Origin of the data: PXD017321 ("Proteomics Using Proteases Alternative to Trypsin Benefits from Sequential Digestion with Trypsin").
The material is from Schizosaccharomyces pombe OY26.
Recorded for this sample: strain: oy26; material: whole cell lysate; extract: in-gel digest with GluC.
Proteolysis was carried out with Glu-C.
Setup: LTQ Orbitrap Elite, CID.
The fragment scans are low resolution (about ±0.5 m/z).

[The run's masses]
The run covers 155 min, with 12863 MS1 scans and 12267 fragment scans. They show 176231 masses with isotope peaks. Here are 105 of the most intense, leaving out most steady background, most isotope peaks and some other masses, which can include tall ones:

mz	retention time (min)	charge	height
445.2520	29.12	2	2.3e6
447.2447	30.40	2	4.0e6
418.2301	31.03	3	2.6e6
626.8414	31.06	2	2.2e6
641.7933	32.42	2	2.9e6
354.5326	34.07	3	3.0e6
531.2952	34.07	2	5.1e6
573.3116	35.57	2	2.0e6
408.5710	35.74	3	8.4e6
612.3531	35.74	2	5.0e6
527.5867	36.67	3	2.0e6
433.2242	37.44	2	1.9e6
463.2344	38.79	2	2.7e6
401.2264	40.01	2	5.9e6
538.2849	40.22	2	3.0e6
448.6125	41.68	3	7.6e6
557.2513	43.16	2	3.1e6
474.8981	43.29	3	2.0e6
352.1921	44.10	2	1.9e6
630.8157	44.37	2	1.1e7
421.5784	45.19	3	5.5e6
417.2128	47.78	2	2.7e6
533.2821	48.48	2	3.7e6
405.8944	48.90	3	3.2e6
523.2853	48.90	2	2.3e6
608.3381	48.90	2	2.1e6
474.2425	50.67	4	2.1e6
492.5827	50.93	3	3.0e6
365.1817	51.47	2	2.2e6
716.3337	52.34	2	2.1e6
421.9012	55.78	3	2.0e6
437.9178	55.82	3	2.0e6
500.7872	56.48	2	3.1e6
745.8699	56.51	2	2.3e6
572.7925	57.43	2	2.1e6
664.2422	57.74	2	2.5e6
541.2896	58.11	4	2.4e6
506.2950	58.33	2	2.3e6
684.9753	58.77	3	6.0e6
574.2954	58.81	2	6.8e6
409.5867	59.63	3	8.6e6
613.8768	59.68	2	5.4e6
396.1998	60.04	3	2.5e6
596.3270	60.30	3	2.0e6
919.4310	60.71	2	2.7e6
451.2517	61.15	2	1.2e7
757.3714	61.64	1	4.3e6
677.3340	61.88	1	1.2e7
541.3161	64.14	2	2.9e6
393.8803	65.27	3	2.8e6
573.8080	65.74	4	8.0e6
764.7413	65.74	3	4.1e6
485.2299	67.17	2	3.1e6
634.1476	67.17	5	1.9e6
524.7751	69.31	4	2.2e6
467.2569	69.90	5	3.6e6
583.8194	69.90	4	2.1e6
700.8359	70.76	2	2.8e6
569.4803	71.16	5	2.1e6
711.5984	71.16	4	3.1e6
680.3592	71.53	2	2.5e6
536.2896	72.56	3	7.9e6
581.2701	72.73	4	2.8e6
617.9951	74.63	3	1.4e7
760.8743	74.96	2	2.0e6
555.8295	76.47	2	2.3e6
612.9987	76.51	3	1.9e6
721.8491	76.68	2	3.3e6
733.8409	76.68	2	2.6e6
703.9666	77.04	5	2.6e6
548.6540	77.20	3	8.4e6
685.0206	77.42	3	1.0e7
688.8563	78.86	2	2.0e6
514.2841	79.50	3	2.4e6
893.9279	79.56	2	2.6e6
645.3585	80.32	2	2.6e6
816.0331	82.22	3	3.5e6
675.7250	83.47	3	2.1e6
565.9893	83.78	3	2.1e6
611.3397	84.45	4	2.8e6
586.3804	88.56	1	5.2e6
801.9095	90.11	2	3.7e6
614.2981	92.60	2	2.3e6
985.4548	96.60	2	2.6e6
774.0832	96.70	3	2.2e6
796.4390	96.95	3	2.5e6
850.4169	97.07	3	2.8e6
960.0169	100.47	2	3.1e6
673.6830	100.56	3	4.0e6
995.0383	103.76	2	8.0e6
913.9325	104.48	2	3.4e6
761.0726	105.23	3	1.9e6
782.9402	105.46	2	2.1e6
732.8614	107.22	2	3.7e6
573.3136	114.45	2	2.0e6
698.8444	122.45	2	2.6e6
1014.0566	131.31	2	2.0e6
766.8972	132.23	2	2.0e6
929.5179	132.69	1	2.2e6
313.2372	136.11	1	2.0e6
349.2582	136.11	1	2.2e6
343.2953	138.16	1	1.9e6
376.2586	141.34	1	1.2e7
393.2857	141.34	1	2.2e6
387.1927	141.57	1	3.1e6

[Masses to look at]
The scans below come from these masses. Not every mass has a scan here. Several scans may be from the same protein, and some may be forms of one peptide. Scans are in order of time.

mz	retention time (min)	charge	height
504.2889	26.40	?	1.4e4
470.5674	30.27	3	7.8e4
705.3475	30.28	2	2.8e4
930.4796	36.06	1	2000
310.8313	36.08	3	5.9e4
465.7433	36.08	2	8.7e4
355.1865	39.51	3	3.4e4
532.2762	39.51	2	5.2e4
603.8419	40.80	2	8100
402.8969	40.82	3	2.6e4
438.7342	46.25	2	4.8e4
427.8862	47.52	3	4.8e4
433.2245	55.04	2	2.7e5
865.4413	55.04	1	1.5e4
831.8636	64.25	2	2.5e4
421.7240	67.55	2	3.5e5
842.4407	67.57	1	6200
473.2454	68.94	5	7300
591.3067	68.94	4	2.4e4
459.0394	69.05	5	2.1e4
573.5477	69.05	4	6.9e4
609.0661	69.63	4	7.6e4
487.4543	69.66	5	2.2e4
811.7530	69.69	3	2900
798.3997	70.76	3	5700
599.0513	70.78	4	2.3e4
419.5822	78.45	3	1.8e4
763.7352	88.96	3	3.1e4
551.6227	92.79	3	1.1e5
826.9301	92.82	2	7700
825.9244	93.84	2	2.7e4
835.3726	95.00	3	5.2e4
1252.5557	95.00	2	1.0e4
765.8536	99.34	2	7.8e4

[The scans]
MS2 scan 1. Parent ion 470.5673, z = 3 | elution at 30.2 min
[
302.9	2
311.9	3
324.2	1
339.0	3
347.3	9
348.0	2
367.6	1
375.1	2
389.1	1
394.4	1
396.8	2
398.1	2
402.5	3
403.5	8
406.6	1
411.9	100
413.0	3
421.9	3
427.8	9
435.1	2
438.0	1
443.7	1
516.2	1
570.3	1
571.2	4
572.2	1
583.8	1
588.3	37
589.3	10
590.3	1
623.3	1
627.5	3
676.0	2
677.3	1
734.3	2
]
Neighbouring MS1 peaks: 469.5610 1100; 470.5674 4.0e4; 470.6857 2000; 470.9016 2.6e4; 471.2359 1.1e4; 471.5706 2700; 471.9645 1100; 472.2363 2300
Best candidate: RSSAADAGYRRAE [near certain, 99%]
Protein: Small ribosomal subunit protein eS10B (rps1002, O13614)
Interpreted peaks: y7 2+ = 411.9 | y12 2+ = 627.5 | b6 = 588.3 | b6-NH3 = 571.2 | b6-NH3 isotope = 572.2 | b6 isotope = 589.3

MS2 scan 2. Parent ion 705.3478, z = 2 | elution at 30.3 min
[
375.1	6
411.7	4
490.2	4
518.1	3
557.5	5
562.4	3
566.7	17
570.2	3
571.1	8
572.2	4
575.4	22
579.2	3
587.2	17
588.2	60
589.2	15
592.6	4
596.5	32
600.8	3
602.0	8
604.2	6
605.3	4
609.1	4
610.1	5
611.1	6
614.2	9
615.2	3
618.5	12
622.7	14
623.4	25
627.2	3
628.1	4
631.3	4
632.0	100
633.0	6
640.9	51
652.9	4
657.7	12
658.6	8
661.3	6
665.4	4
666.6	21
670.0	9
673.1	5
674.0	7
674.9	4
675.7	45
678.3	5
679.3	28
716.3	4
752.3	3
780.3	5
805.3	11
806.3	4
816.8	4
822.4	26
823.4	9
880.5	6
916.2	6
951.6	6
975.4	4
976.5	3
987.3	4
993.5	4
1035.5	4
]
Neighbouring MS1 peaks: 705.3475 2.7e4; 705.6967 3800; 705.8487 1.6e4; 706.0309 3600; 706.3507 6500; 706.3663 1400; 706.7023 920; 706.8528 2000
Best candidate: RSSAADAGYRRAE [near certain, 99%]
Protein: Small ribosomal subunit protein eS10B (rps1002, O13614)
Interpreted peaks: y3 = 375.1 | y7 = 822.4 | b6 = 588.2 | b8 = 716.3 | b10 = 1035.5 | b11 2+ = 596.5 | b12 2+ = 632.0 | y7-NH3 = 805.3 | y12-H2O 2+ = 618.5 | b6 isotope = 589.2 | y7-NH3 isotope = 806.3 | y7 isotope = 823.4

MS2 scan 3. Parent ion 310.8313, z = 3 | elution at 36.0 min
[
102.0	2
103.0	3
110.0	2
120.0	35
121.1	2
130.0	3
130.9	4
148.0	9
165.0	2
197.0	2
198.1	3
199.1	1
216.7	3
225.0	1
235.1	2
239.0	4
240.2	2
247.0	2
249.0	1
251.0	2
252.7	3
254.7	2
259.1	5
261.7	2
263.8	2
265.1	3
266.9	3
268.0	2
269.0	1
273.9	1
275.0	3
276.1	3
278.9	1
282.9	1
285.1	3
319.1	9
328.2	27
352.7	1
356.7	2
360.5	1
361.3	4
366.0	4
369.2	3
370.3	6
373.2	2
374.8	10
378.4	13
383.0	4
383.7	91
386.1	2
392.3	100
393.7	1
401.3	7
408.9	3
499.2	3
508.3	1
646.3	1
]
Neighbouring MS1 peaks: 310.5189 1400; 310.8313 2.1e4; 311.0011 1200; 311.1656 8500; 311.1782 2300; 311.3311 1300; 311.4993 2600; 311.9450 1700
Best candidate: FQRLTHE [near certain, 99%]
Protein: 26S proteasome regulatory subunit 6A (tbp1, O14126)
Interpreted peaks: y1 = 148.0 | y2 = 285.1 | y4 = 499.2 | y5 2+ = 328.2 | y5-H2O 2+ = 319.1 | b2-NH3 = 259.1 | y6 2+ or b6 2+ = 392.3 | immonium F = 120.0

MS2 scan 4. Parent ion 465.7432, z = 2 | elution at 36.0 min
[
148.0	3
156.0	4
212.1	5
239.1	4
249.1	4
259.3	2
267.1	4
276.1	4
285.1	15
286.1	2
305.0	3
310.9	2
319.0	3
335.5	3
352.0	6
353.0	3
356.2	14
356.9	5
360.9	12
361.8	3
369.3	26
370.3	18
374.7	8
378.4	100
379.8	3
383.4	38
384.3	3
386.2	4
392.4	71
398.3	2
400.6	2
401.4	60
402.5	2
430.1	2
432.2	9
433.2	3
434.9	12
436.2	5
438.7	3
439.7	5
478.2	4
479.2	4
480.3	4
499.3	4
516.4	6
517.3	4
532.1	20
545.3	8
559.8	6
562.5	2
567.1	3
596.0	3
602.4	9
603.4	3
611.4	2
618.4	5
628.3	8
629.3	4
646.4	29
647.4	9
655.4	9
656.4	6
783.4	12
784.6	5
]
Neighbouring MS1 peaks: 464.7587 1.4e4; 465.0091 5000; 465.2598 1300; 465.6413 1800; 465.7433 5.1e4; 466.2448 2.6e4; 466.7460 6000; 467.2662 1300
The same neutral mass as scan 3, in a different charge state and at about the same time. Shared peaks include scan 3's y1, y2 and y4.
Best candidate: FQRLTHE [near certain, 99%]
Protein: 26S proteasome regulatory subunit 6A (tbp1, O14126)
Interpreted peaks: y1 = 148.0 | y2 = 285.1 | y3 = 386.2 | y4 = 499.3 | y5 = 655.4 | b2 = 276.1 | b3 = 432.2 | b4 = 545.3 | b5 = 646.4 | y2-H2O = 267.1 | b5-H2O = 628.3 | a5 = 618.4 | y6-H2O 2+ or b6-H2O 2+ = 383.4 | y6 2+ or b6 2+ = 392.4 | y6 or b6 = 783.4 | b3 isotope = 433.2 | b5 isotope = 647.4

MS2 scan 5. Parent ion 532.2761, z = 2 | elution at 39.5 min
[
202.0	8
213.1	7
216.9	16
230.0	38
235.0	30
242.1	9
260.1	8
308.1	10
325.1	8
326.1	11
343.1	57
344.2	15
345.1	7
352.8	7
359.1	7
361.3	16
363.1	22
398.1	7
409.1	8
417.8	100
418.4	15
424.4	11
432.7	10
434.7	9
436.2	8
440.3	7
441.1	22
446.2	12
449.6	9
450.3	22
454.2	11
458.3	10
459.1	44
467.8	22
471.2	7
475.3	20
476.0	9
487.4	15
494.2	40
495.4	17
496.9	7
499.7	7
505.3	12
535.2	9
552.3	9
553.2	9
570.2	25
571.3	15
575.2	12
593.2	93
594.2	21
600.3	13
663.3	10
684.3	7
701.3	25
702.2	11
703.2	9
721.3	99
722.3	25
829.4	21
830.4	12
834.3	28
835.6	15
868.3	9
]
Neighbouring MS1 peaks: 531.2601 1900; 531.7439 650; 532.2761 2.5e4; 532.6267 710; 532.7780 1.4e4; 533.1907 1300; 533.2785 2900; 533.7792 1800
Best candidate: NDIKVMKSE [near certain, 99%]
Protein: 26S proteasome regulatory subunit 6A (tbp1, O14126)
Interpreted peaks: y2 = 235.0 | y3 = 363.1 | y4 = 494.2 | y5 = 593.2 | y6 = 721.3 | y6 2+ = 361.3 | y7 = 834.3 | y7 2+ = 417.8 | y8 2+ = 475.3 | b2 = 230.0 | b3 = 343.1 | b4 = 471.2 | b5 = 570.2 | b6 = 701.3 | b7 = 829.4 | y5-H2O = 575.2 | b2-NH3 = 213.1 | b3-H2O = 325.1 | b3-NH3 = 326.1 | b4-NH3 = 454.2 | b5-H2O = 552.3 | b6-NH3 = 684.3 | a2 = 202.0 | y5 isotope = 594.2 | b6 isotope = 702.2 | y6 isotope = 722.3 | b7 isotope = 830.4

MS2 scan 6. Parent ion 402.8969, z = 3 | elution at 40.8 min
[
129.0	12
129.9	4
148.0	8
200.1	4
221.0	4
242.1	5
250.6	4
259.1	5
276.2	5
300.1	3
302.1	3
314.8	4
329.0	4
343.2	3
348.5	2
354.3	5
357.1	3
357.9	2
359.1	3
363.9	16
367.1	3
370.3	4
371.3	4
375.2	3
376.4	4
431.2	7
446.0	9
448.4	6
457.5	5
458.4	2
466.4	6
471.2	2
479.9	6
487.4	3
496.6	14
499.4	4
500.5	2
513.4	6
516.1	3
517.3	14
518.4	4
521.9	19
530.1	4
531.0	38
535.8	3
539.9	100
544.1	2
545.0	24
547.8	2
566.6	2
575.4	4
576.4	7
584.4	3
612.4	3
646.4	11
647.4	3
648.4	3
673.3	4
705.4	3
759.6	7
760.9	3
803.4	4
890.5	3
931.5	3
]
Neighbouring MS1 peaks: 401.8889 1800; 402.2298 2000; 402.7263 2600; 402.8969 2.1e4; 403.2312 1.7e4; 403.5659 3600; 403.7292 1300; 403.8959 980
Best candidate: KSTMLEKIKE [near certain, 99%]
Protein: 26S proteasome regulatory subunit 6A (tbp1, O14126)
Interpreted peaks: y1 = 148.0 | y2 = 276.2 | y4 = 517.3 | y5 = 646.4 | y6 = 759.6 | y7 = 890.5 | y7 2+ = 446.0 | y8 2+ = 496.6 | y9 2+ = 539.9 | b8 = 931.5 | b8 2+ = 466.4 | y4-H2O = 499.4 | b4-NH3 = 431.2 | y4 isotope = 518.4 | y5 isotope = 647.4

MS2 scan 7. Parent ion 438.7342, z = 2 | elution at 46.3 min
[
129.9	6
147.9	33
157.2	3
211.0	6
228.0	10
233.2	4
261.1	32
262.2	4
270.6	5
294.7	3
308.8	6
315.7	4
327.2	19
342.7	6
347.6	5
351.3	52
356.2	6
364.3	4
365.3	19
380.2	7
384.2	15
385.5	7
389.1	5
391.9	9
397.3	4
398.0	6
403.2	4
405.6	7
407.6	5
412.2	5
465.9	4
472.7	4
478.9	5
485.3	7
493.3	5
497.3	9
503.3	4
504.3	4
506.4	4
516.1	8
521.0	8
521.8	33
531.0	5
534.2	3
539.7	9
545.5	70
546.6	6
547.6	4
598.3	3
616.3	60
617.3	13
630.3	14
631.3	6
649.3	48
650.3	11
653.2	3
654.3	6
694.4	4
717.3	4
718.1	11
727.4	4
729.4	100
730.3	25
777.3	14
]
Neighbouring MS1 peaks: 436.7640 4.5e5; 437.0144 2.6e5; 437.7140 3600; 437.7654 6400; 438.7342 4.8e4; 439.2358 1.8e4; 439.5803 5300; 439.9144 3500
Best candidate: VQRTMLE [near certain, 99%]
Protein: 26S proteasome regulatory subunit 6A (tbp1, O14126) (or a close relative)
Interpreted peaks: y1 = 147.9 | y2 = 261.1 | y5 = 649.3 | y6 = 777.3 | b2 = 228.0 | b3 = 384.2 | b4 = 485.3 | b5 = 616.3 | b6 = 729.4 | b6 2+ = 365.3 | b2-NH3 = 211.0 | b5-H2O = 598.3 | a3 = 356.2 | b5 isotope = 617.3 | y5 isotope = 650.3 | b6 isotope = 730.3

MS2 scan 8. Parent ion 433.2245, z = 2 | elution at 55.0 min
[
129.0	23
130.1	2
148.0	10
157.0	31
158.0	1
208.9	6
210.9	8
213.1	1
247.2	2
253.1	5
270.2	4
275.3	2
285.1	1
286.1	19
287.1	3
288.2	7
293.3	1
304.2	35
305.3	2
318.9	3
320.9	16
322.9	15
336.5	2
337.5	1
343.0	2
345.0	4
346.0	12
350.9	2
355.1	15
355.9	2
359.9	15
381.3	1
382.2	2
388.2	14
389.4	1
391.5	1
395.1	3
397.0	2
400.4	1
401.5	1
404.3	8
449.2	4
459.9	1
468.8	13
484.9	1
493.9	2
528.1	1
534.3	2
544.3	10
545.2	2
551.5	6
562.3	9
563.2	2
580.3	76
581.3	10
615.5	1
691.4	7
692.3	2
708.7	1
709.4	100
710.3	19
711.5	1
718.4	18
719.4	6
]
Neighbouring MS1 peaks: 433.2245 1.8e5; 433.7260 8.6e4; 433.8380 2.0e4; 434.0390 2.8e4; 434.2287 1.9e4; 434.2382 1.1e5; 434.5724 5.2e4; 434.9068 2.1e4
Best candidate: GVEYLRE [near certain, 99%]
Protein: Small ribosomal subunit protein eS10B (rps1002, O13614) (or a close relative)
Interpreted peaks: y1 = 148.0 | y2 = 304.2 | y4 = 580.3 | y5 = 709.4 | y5 2+ = 355.1 | b2 = 157.0 | b3 = 286.1 | b4 = 449.2 | b5 = 562.3 | b6 = 718.4 | b6 2+ = 359.9 | y5-H2O = 691.4 | b5-H2O = 544.3 | a2 = 129.0 | a5 = 534.3 | b5-H2O isotope = 545.2 | y4 isotope = 581.3 | y5 isotope = 710.3 | b6 isotope = 719.4

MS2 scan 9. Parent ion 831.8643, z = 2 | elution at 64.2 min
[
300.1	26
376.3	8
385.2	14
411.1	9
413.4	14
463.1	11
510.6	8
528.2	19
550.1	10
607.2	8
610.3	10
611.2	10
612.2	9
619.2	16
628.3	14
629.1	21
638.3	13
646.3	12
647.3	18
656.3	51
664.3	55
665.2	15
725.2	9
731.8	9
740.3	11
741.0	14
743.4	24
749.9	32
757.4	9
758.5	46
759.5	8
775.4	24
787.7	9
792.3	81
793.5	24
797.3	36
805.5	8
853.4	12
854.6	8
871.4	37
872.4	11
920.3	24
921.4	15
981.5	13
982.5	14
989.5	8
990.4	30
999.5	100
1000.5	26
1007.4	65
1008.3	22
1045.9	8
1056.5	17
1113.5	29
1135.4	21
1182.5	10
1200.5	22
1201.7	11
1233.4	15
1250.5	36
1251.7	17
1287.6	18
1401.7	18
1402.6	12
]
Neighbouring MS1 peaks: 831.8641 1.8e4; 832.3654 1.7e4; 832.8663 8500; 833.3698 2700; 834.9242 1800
Best candidate: LDALDQSQQGGSSNNE [near certain, 99%]
Protein: 26S proteasome regulatory subunit 6A (tbp1, O14126)
Interpreted peaks: y3 = 376.3 | y4 = 463.1 | y5 = 550.1 | y6 = 607.2 | y7 = 664.3 | y8 = 792.3 | y9 = 920.3 | y10 = 1007.4 | y11 = 1135.4 | y12 = 1250.5 | b3 = 300.1 | b5 = 528.2 | b6 = 656.3 | b7 = 743.4 | b8 = 871.4 | b9 = 999.5 | b10 = 1056.5 | b11 = 1113.5 | b12 = 1200.5 | b13 = 1287.6 | b14 = 1401.7 | y7-H2O = 646.3 | y7-NH3 = 647.3 | y10-NH3 = 990.4 | y12-NH3 = 1233.4 | b6-H2O = 638.3 | b8-H2O = 853.4 | b9-H2O = 981.5 | b9-NH3 = 982.5 | b12-H2O = 1182.5 | a4 = 385.2 | a6 = 628.3 | y7 isotope = 665.2 | b8-H2O isotope = 854.6 | b8 isotope = 872.4 | y9 isotope = 921.4 | b9 isotope = 1000.5 | y10 isotope = 1008.3 | b12 isotope = 1201.7 | y12 isotope = 1251.7 | b14 isotope = 1402.6

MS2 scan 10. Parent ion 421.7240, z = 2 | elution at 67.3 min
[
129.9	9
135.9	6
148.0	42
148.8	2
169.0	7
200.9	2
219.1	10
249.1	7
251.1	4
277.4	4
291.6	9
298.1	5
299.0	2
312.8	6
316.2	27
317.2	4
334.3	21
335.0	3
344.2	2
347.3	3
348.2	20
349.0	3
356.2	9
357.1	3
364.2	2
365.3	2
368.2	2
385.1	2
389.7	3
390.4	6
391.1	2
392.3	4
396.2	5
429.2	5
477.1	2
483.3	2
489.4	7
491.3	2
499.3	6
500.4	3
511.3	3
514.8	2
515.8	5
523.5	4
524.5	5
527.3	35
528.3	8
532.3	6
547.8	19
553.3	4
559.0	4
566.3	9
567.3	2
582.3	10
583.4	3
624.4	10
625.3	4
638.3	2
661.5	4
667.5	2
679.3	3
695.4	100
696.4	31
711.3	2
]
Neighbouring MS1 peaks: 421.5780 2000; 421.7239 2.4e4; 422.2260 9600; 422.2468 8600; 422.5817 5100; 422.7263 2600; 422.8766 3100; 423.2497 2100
Best candidate: YLHLPAE [near certain, 99%]
Protein: Small ribosomal subunit protein eS10B (rps1002, O13614) (or a close relative)
Interpreted peaks: y1 = 148.0 | y2 = 219.1 | y3 = 316.2 | y4 = 429.2 | y5 = 566.3 | y6 = 679.3 | b4 = 527.3 | b5 = 624.4 | b6 = 695.4 | b6 2+ = 348.2 | y3-H2O = 298.1 | b3-H2O = 396.2 | a2 = 249.1 | a4 = 499.3 | b4 isotope = 528.3 | y5 isotope = 567.3 | b5 isotope = 625.3 | b6 isotope = 696.4

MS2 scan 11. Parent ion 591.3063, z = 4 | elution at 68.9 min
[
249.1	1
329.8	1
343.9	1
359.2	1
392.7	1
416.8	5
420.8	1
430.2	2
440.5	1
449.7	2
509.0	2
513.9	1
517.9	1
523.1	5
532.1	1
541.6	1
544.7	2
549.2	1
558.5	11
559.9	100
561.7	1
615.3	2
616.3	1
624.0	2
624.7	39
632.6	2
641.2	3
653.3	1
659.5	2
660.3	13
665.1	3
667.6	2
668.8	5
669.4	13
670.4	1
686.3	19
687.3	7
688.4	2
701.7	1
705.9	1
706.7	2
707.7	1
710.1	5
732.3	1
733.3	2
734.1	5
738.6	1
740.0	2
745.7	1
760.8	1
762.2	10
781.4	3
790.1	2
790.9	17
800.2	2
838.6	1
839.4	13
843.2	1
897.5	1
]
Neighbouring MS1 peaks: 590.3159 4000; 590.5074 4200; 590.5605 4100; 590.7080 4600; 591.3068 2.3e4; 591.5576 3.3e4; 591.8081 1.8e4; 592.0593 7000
Best candidate: KKDDGAAPGGFAPSFRGGFGRPVA [near certain, 99%]
Protein: Small ribosomal subunit protein eS10B (rps1002, O13614)
Interpreted peaks: y12 2+ = 624.7 | y12 3+ = 416.8 | y13 2+ = 660.3 | y15 2+ = 762.2 | y16 2+ = 790.9 | y17 2+ = 839.4 | y17 3+ = 559.9 | b6 = 615.3 | b7 = 686.3 | b12 2+ = 558.5 | y16-H2O 2+ = 781.4 | b7-NH3 = 669.4 | b6 isotope = 616.3 | b7-NH3 isotope = 670.4 | b7 isotope = 687.3

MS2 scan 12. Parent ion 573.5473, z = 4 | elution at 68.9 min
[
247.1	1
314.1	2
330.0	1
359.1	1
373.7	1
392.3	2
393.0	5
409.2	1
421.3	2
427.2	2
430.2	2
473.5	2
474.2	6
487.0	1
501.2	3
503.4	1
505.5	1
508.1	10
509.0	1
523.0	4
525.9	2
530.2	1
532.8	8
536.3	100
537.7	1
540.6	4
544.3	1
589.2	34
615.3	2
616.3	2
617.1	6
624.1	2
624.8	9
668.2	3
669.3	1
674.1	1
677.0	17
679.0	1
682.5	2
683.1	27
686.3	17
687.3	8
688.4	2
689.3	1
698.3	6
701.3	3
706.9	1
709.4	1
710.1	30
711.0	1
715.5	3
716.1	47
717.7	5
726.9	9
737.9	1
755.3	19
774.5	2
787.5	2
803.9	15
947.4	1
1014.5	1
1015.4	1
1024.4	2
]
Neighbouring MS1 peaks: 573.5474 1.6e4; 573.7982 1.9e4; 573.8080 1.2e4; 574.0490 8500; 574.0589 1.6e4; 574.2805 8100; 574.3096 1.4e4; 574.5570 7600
Relative to scan 11, the neutral mass is about 71.04 Da lighter. Shared peaks include scan 11's b7. Moved by the same mass, divided by the ion's charge: scan 11's b12 2+ to 523.0 (b11 2+ here), y12 2+ to 589.2 (y11 2+ here), y12 3+ to 393.0 (y11 3+ here), y13 2+ to 624.8 (y12 2+ here), y15 2+ to 726.9 (y14 2+ here).
Best candidate: KKDDGAAPGGFAPSFRGGFGRPV [near certain, 99%]
Protein: Small ribosomal subunit protein eS10B (rps1002, O13614)
Interpreted peaks: y10 2+ = 540.6 | y11 2+ = 589.2 | y11 3+ = 393.0 | y12 2+ = 624.8 | y13 2+ = 698.3 | y14 2+ = 726.9 | y16 3+ = 536.3 | b7 = 686.3 | b11 2+ = 523.0 | y15 2+ or a8 = 755.3 | b7 isotope = 687.3

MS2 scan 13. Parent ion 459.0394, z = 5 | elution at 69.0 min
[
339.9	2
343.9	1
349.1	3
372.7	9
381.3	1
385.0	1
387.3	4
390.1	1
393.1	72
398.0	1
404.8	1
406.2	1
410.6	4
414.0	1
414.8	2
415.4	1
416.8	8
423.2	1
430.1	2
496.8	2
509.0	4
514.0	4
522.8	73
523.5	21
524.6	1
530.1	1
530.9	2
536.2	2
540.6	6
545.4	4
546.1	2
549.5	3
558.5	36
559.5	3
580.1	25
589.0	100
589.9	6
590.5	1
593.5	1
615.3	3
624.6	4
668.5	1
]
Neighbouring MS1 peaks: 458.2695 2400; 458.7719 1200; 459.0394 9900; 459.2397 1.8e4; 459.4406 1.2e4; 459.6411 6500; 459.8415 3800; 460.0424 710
The same neutral mass as scan 12, in a different charge state and at about the same time. Recurring here: that scan's b11 2+, y11 2+, y11 3+ and y12 2+.
Best candidate: KKDDGAAPGGFAPSFRGGFGRPV [very likely, 90%]
Protein: Small ribosomal subunit protein eS10B (rps1002, O13614)
Interpreted peaks: y11 2+ = 589.0 | y11 3+ = 393.1 | y12 2+ = 624.6 | y12 3+ = 416.8 | b11 2+ = 522.8 | b12 2+ = 558.5 | b12 3+ = 372.7 | y11-H2O 2+ = 580.1

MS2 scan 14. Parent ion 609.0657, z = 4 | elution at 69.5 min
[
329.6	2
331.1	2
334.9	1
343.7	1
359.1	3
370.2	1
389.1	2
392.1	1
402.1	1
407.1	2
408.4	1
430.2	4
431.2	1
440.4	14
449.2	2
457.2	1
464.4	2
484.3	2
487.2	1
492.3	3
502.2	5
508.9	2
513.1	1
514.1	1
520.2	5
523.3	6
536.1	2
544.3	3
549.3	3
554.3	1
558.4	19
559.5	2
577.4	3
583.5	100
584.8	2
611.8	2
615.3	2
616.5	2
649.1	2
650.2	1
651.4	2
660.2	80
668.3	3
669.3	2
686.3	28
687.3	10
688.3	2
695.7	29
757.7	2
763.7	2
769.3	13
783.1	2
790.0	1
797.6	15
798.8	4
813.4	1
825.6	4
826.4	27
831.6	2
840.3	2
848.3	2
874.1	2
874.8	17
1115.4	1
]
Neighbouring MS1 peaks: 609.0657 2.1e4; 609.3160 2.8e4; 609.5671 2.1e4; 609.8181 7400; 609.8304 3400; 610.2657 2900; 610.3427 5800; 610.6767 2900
Relative to scan 11, the neutral mass is about 71.04 Da heavier. Recurring here: that scan's b6, b7 and b12 2+. Moved by the same mass, divided by the ion's charge: that scan's y12 2+ to 660.2 (y13 2+ here), y13 2+ to 695.7 (y14 2+ here), y15 2+ to 797.6 (y16 2+ here), y16 2+ to 826.4 (y17 2+ here), y17 2+ to 874.8 (y18 2+ here).
Best candidate: KKDDGAAPGGFAPSFRGGFGRPVAA [near certain, 99%]
Protein: Small ribosomal subunit protein eS10B (rps1002, O13614)
Interpreted peaks: y9 = 831.6 | y13 2+ = 660.2 | y14 2+ = 695.7 | y16 2+ = 797.6 | y17 2+ = 826.4 | y18 2+ = 874.8 | y18 3+ = 583.5 | b5 = 544.3 | b6 = 615.3 | b7 = 686.3 | b12 2+ = 558.4 | b7-H2O = 668.3 | b12-H2O 2+ = 549.3 | y13 3+ or b10-H2O 2+ = 440.4 | y15 2+ or y24 3+ = 769.3 | b7 isotope = 687.3

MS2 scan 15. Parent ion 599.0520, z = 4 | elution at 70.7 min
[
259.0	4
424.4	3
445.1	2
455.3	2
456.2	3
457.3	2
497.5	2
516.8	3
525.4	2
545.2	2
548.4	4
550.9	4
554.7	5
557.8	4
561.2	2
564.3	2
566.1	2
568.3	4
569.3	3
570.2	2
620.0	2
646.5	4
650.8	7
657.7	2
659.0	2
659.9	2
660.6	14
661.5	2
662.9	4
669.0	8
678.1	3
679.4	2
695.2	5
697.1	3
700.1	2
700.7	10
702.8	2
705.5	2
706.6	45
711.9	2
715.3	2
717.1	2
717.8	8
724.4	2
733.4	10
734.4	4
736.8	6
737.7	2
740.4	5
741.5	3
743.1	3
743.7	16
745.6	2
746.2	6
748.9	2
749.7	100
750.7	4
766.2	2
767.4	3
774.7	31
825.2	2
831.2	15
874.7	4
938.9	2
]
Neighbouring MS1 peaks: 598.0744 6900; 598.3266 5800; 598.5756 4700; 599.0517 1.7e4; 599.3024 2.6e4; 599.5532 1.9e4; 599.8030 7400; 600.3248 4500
Best candidate: VDEKPTERYSDIGGLSKQIEE [near certain, 99%]
Protein: 26S proteasome regulatory subunit 6A (tbp1, O14126)
Interpreted peaks: y5 = 646.5 | y6 = 733.4 | b11 2+ = 660.6 | b14 2+ = 774.7 | b15 2+ = 831.2 | b19 3+ = 706.6 | b20 3+ = 749.7 | y6-H2O = 715.3 | b19-H2O 3+ or b19-NH3 3+ = 700.7 | b20-H2O 3+ or b20-NH3 3+ = 743.7 | y6 isotope = 734.4

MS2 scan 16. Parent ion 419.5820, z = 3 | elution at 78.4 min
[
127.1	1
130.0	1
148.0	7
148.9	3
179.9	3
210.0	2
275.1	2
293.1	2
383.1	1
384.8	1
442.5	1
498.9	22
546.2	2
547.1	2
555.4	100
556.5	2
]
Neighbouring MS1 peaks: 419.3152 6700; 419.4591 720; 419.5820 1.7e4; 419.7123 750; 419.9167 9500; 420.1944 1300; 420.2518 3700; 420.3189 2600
Best candidate: unassigned

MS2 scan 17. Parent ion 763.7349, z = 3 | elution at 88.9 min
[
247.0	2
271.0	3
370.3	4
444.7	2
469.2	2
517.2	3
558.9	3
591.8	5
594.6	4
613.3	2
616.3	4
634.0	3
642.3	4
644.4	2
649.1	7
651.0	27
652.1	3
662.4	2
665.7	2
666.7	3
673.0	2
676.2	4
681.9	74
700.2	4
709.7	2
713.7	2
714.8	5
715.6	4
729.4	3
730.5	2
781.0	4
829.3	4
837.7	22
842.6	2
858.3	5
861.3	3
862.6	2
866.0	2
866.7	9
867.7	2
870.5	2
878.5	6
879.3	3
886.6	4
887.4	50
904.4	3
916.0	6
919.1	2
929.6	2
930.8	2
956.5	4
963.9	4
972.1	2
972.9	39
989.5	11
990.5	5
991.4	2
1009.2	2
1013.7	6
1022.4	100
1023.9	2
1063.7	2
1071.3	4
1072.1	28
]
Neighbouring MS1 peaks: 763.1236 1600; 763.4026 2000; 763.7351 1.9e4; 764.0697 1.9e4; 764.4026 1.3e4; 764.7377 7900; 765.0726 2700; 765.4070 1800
Best candidate: NQEKISNNKMLPYLVGNVVE [near certain, 99%]
Protein: 26S proteasome regulatory subunit 6A (tbp1, O14126)
Interpreted peaks: y2 = 247.0 | y5 = 517.2 | y6 = 616.3 | y7 = 729.4 | y9 = 989.5 | b6 = 700.2 | b11 2+ = 651.0 | b13 2+ = 781.0 | b14 2+ = 837.7 | b15 2+ = 887.4 | b17 2+ = 972.9 | b18 2+ = 1022.4 | y7 isotope = 730.5 | y9 isotope = 990.5

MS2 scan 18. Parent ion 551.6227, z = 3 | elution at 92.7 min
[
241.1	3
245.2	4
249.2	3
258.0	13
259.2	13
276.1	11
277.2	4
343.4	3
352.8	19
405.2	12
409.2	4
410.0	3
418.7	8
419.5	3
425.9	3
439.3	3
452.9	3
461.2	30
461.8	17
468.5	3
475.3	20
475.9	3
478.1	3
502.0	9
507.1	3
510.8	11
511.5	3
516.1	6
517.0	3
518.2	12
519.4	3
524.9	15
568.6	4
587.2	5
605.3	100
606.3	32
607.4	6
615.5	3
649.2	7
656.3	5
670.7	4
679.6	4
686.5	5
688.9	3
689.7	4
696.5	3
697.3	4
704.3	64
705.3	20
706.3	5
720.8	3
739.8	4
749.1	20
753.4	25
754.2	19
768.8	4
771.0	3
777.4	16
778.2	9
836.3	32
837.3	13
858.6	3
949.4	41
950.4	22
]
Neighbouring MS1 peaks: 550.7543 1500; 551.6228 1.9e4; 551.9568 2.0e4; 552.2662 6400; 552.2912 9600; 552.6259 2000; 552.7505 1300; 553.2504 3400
Best candidate: VGWKYSDIVSKLEE [near certain, 99%]
Protein: Large ribosomal subunit protein uL13A (rpl1602, O42848)
Interpreted peaks: y4 = 518.2 | y5 = 605.3 | y6 = 704.3 | y6 2+ = 352.8 | y7 2+ = 409.2 | y12 2+ = 749.1 | y13 2+ = 777.4 | b7 = 836.3 | b7 2+ = 418.7 | b8 = 949.4 | b8 2+ = 475.3 | b9 2+ = 524.9 | b12 2+ = 688.9 | b13 2+ = 753.4 | y4 isotope = 519.4 | y5 isotope = 606.3 | y6 isotope = 705.3 | b7 isotope = 837.3 | b8 isotope = 950.4

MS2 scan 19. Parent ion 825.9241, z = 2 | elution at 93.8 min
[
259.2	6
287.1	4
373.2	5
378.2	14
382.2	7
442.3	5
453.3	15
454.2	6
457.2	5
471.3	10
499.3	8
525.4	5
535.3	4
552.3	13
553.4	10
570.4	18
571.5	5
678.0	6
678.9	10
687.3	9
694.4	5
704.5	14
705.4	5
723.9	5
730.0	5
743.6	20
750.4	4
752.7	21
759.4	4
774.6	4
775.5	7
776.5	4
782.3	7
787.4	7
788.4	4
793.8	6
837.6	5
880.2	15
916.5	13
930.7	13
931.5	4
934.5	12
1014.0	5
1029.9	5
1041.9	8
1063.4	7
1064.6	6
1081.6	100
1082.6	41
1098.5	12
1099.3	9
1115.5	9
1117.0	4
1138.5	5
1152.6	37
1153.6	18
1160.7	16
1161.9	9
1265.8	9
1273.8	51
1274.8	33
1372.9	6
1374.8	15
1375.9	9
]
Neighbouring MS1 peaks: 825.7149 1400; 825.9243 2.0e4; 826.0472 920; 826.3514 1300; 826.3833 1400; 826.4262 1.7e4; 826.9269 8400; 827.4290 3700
Best candidate: no confident match

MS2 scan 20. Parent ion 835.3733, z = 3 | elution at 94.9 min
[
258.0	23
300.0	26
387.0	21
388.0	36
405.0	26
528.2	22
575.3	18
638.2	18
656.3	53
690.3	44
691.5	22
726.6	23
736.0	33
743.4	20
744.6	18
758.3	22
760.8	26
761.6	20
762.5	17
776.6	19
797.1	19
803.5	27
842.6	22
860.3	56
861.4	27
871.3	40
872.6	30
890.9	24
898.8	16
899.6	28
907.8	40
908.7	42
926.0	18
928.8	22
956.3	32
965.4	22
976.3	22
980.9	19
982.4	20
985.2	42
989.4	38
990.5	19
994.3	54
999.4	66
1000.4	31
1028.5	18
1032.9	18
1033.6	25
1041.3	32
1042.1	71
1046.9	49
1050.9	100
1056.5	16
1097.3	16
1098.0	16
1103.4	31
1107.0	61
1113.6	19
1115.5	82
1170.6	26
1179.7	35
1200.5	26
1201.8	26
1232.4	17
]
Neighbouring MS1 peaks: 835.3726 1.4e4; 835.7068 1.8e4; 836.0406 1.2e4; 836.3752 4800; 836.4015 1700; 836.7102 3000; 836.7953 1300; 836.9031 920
Compared with scan 9, the neutral mass is about 841.38 Da heavier. Shared peaks include that scan's b5, b6, b7, b8, b9, b10, b11 and b12.
Best candidate: LDALDQSQQGGSSNNEGLDGIEQE [near certain, 99%]
Protein: 26S proteasome regulatory subunit 6A (tbp1, O14126)
Interpreted peaks: y3 = 405.0 | y5 = 575.3 | y6 = 690.3 | y7 = 803.5 | y8 = 860.3 | y9 = 989.4 | y10 = 1103.4 | b3 = 300.0 | b5 = 528.2 | b6 = 656.3 | b7 = 743.4 | b8 = 871.3 | b9 = 999.4 | b10 = 1056.5 | b11 = 1113.6 | b12 = 1200.5 | b15 2+ = 758.3 | b18 2+ = 907.8 | b19 2+ = 965.4 | b20 2+ = 994.3 | b21 2+ = 1050.9 | y3-H2O = 387.0 | b6-H2O = 638.2 | b9-NH3 = 982.4 | b19-H2O 2+ = 956.3 | y8 isotope = 861.4 | y9 isotope = 990.5 | b9 isotope = 1000.4

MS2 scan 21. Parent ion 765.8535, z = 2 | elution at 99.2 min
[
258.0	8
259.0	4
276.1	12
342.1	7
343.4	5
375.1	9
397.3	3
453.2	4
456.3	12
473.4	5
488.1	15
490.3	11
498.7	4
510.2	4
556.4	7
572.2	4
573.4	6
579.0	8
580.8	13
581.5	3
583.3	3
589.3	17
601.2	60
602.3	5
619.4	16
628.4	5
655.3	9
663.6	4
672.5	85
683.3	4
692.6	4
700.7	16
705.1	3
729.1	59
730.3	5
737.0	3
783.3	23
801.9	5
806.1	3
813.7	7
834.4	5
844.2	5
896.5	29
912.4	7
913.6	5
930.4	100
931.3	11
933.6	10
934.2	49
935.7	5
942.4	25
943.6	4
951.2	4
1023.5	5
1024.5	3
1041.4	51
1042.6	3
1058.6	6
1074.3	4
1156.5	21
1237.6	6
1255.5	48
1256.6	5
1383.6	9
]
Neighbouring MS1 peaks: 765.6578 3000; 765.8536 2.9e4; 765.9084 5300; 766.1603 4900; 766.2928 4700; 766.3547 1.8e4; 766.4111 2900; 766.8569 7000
Best candidate: ILDMQPDEVDVQE [near certain, 99%]
Protein: 26S proteasome regulatory subunit 6A (tbp1, O14126)
Interpreted peaks: y2 = 276.1 | y3 = 375.1 | y4 = 490.3 | y5 = 589.3 | y8 = 930.4 | y9 = 1058.6 | b3 = 342.1 | b5 = 601.2 | b8 = 942.4 | b9 = 1041.4 | b10 = 1156.5 | b11 = 1255.5 | b12 = 1383.6 | y2-H2O = 258.0 | y5-NH3 = 572.2 | y8-H2O = 912.4 | b5-H2O = 583.3 | b9-H2O = 1023.5 | b11-H2O = 1237.6 | a5 = 573.4 | b5 isotope = 602.3 | y8-H2O isotope = 913.6 | y8 isotope = 931.3 | b9 isotope = 1042.6 | b11 isotope = 1256.6

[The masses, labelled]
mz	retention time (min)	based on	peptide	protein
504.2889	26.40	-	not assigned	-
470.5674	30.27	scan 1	RSSAADAGYRRAE	rps1002
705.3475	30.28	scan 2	RSSAADAGYRRAE	rps1002
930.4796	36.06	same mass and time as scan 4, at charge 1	FQRLTHE	tbp1
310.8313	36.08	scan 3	FQRLTHE	tbp1
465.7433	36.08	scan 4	FQRLTHE	tbp1
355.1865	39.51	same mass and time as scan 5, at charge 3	NDIKVMKSE	tbp1
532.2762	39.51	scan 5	NDIKVMKSE	tbp1
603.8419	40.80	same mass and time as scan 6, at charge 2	KSTMLEKIKE	tbp1
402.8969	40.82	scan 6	KSTMLEKIKE	tbp1
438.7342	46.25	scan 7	VQRTMLE	tbp1 (or a close relative)
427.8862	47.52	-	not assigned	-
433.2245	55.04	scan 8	GVEYLRE	rps1002 (or a close relative)
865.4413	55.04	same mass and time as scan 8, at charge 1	GVEYLRE	rps1002 (or a close relative)
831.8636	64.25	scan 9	LDALDQSQQGGSSNNE	tbp1
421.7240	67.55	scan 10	YLHLPAE	rps1002 (or a close relative)
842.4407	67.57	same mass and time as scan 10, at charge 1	YLHLPAE	rps1002 (or a close relative)
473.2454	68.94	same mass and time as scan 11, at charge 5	KKDDGAAPGGFAPSFRGGFGRPVA	rps1002
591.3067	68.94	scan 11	KKDDGAAPGGFAPSFRGGFGRPVA	rps1002
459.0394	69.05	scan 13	KKDDGAAPGGFAPSFRGGFGRPV	rps1002
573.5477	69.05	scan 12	KKDDGAAPGGFAPSFRGGFGRPV	rps1002
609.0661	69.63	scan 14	KKDDGAAPGGFAPSFRGGFGRPVAA	rps1002
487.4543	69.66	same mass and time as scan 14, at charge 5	KKDDGAAPGGFAPSFRGGFGRPVAA	rps1002
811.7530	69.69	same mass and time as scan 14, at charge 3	KKDDGAAPGGFAPSFRGGFGRPVAA	rps1002
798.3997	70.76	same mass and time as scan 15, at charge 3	VDEKPTERYSDIGGLSKQIEE	tbp1
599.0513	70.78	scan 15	VDEKPTERYSDIGGLSKQIEE	tbp1
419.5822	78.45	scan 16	not assigned	-
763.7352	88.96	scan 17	NQEKISNNKMLPYLVGNVVE	tbp1
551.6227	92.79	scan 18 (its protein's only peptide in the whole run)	VGWKYSDIVSKLEE	rpl1602 (rests on one peptide)
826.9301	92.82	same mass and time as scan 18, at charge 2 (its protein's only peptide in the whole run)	VGWKYSDIVSKLEE	rpl1602 (rests on one peptide)
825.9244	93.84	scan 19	not assigned	-
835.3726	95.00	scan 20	LDALDQSQQGGSSNNEGLDGIEQE	tbp1
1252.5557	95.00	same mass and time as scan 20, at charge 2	LDALDQSQQGGSSNNEGLDGIEQE	tbp1
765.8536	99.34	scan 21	ILDMQPDEVDVQE	tbp1

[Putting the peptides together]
- Scans 1, 2, 8, 10, 11, 12, 13 and 14: 6 peptides of Small ribosomal subunit protein eS10B (rps1002, O13614). These scans cover residues 72-85 and 110-147 of its 147 residues. 2 of the peptides could also come from a close relative.
- Scans 3, 4, 5, 6, 7, 9, 15, 17, 20 and 21: 9 peptides of 26S proteasome regulatory subunit 6A (tbp1, O14126). These scans cover residues 7-30, 48-106, 176-196 and 305-311 of its 438 residues. 1 of the peptides could also come from a close relative.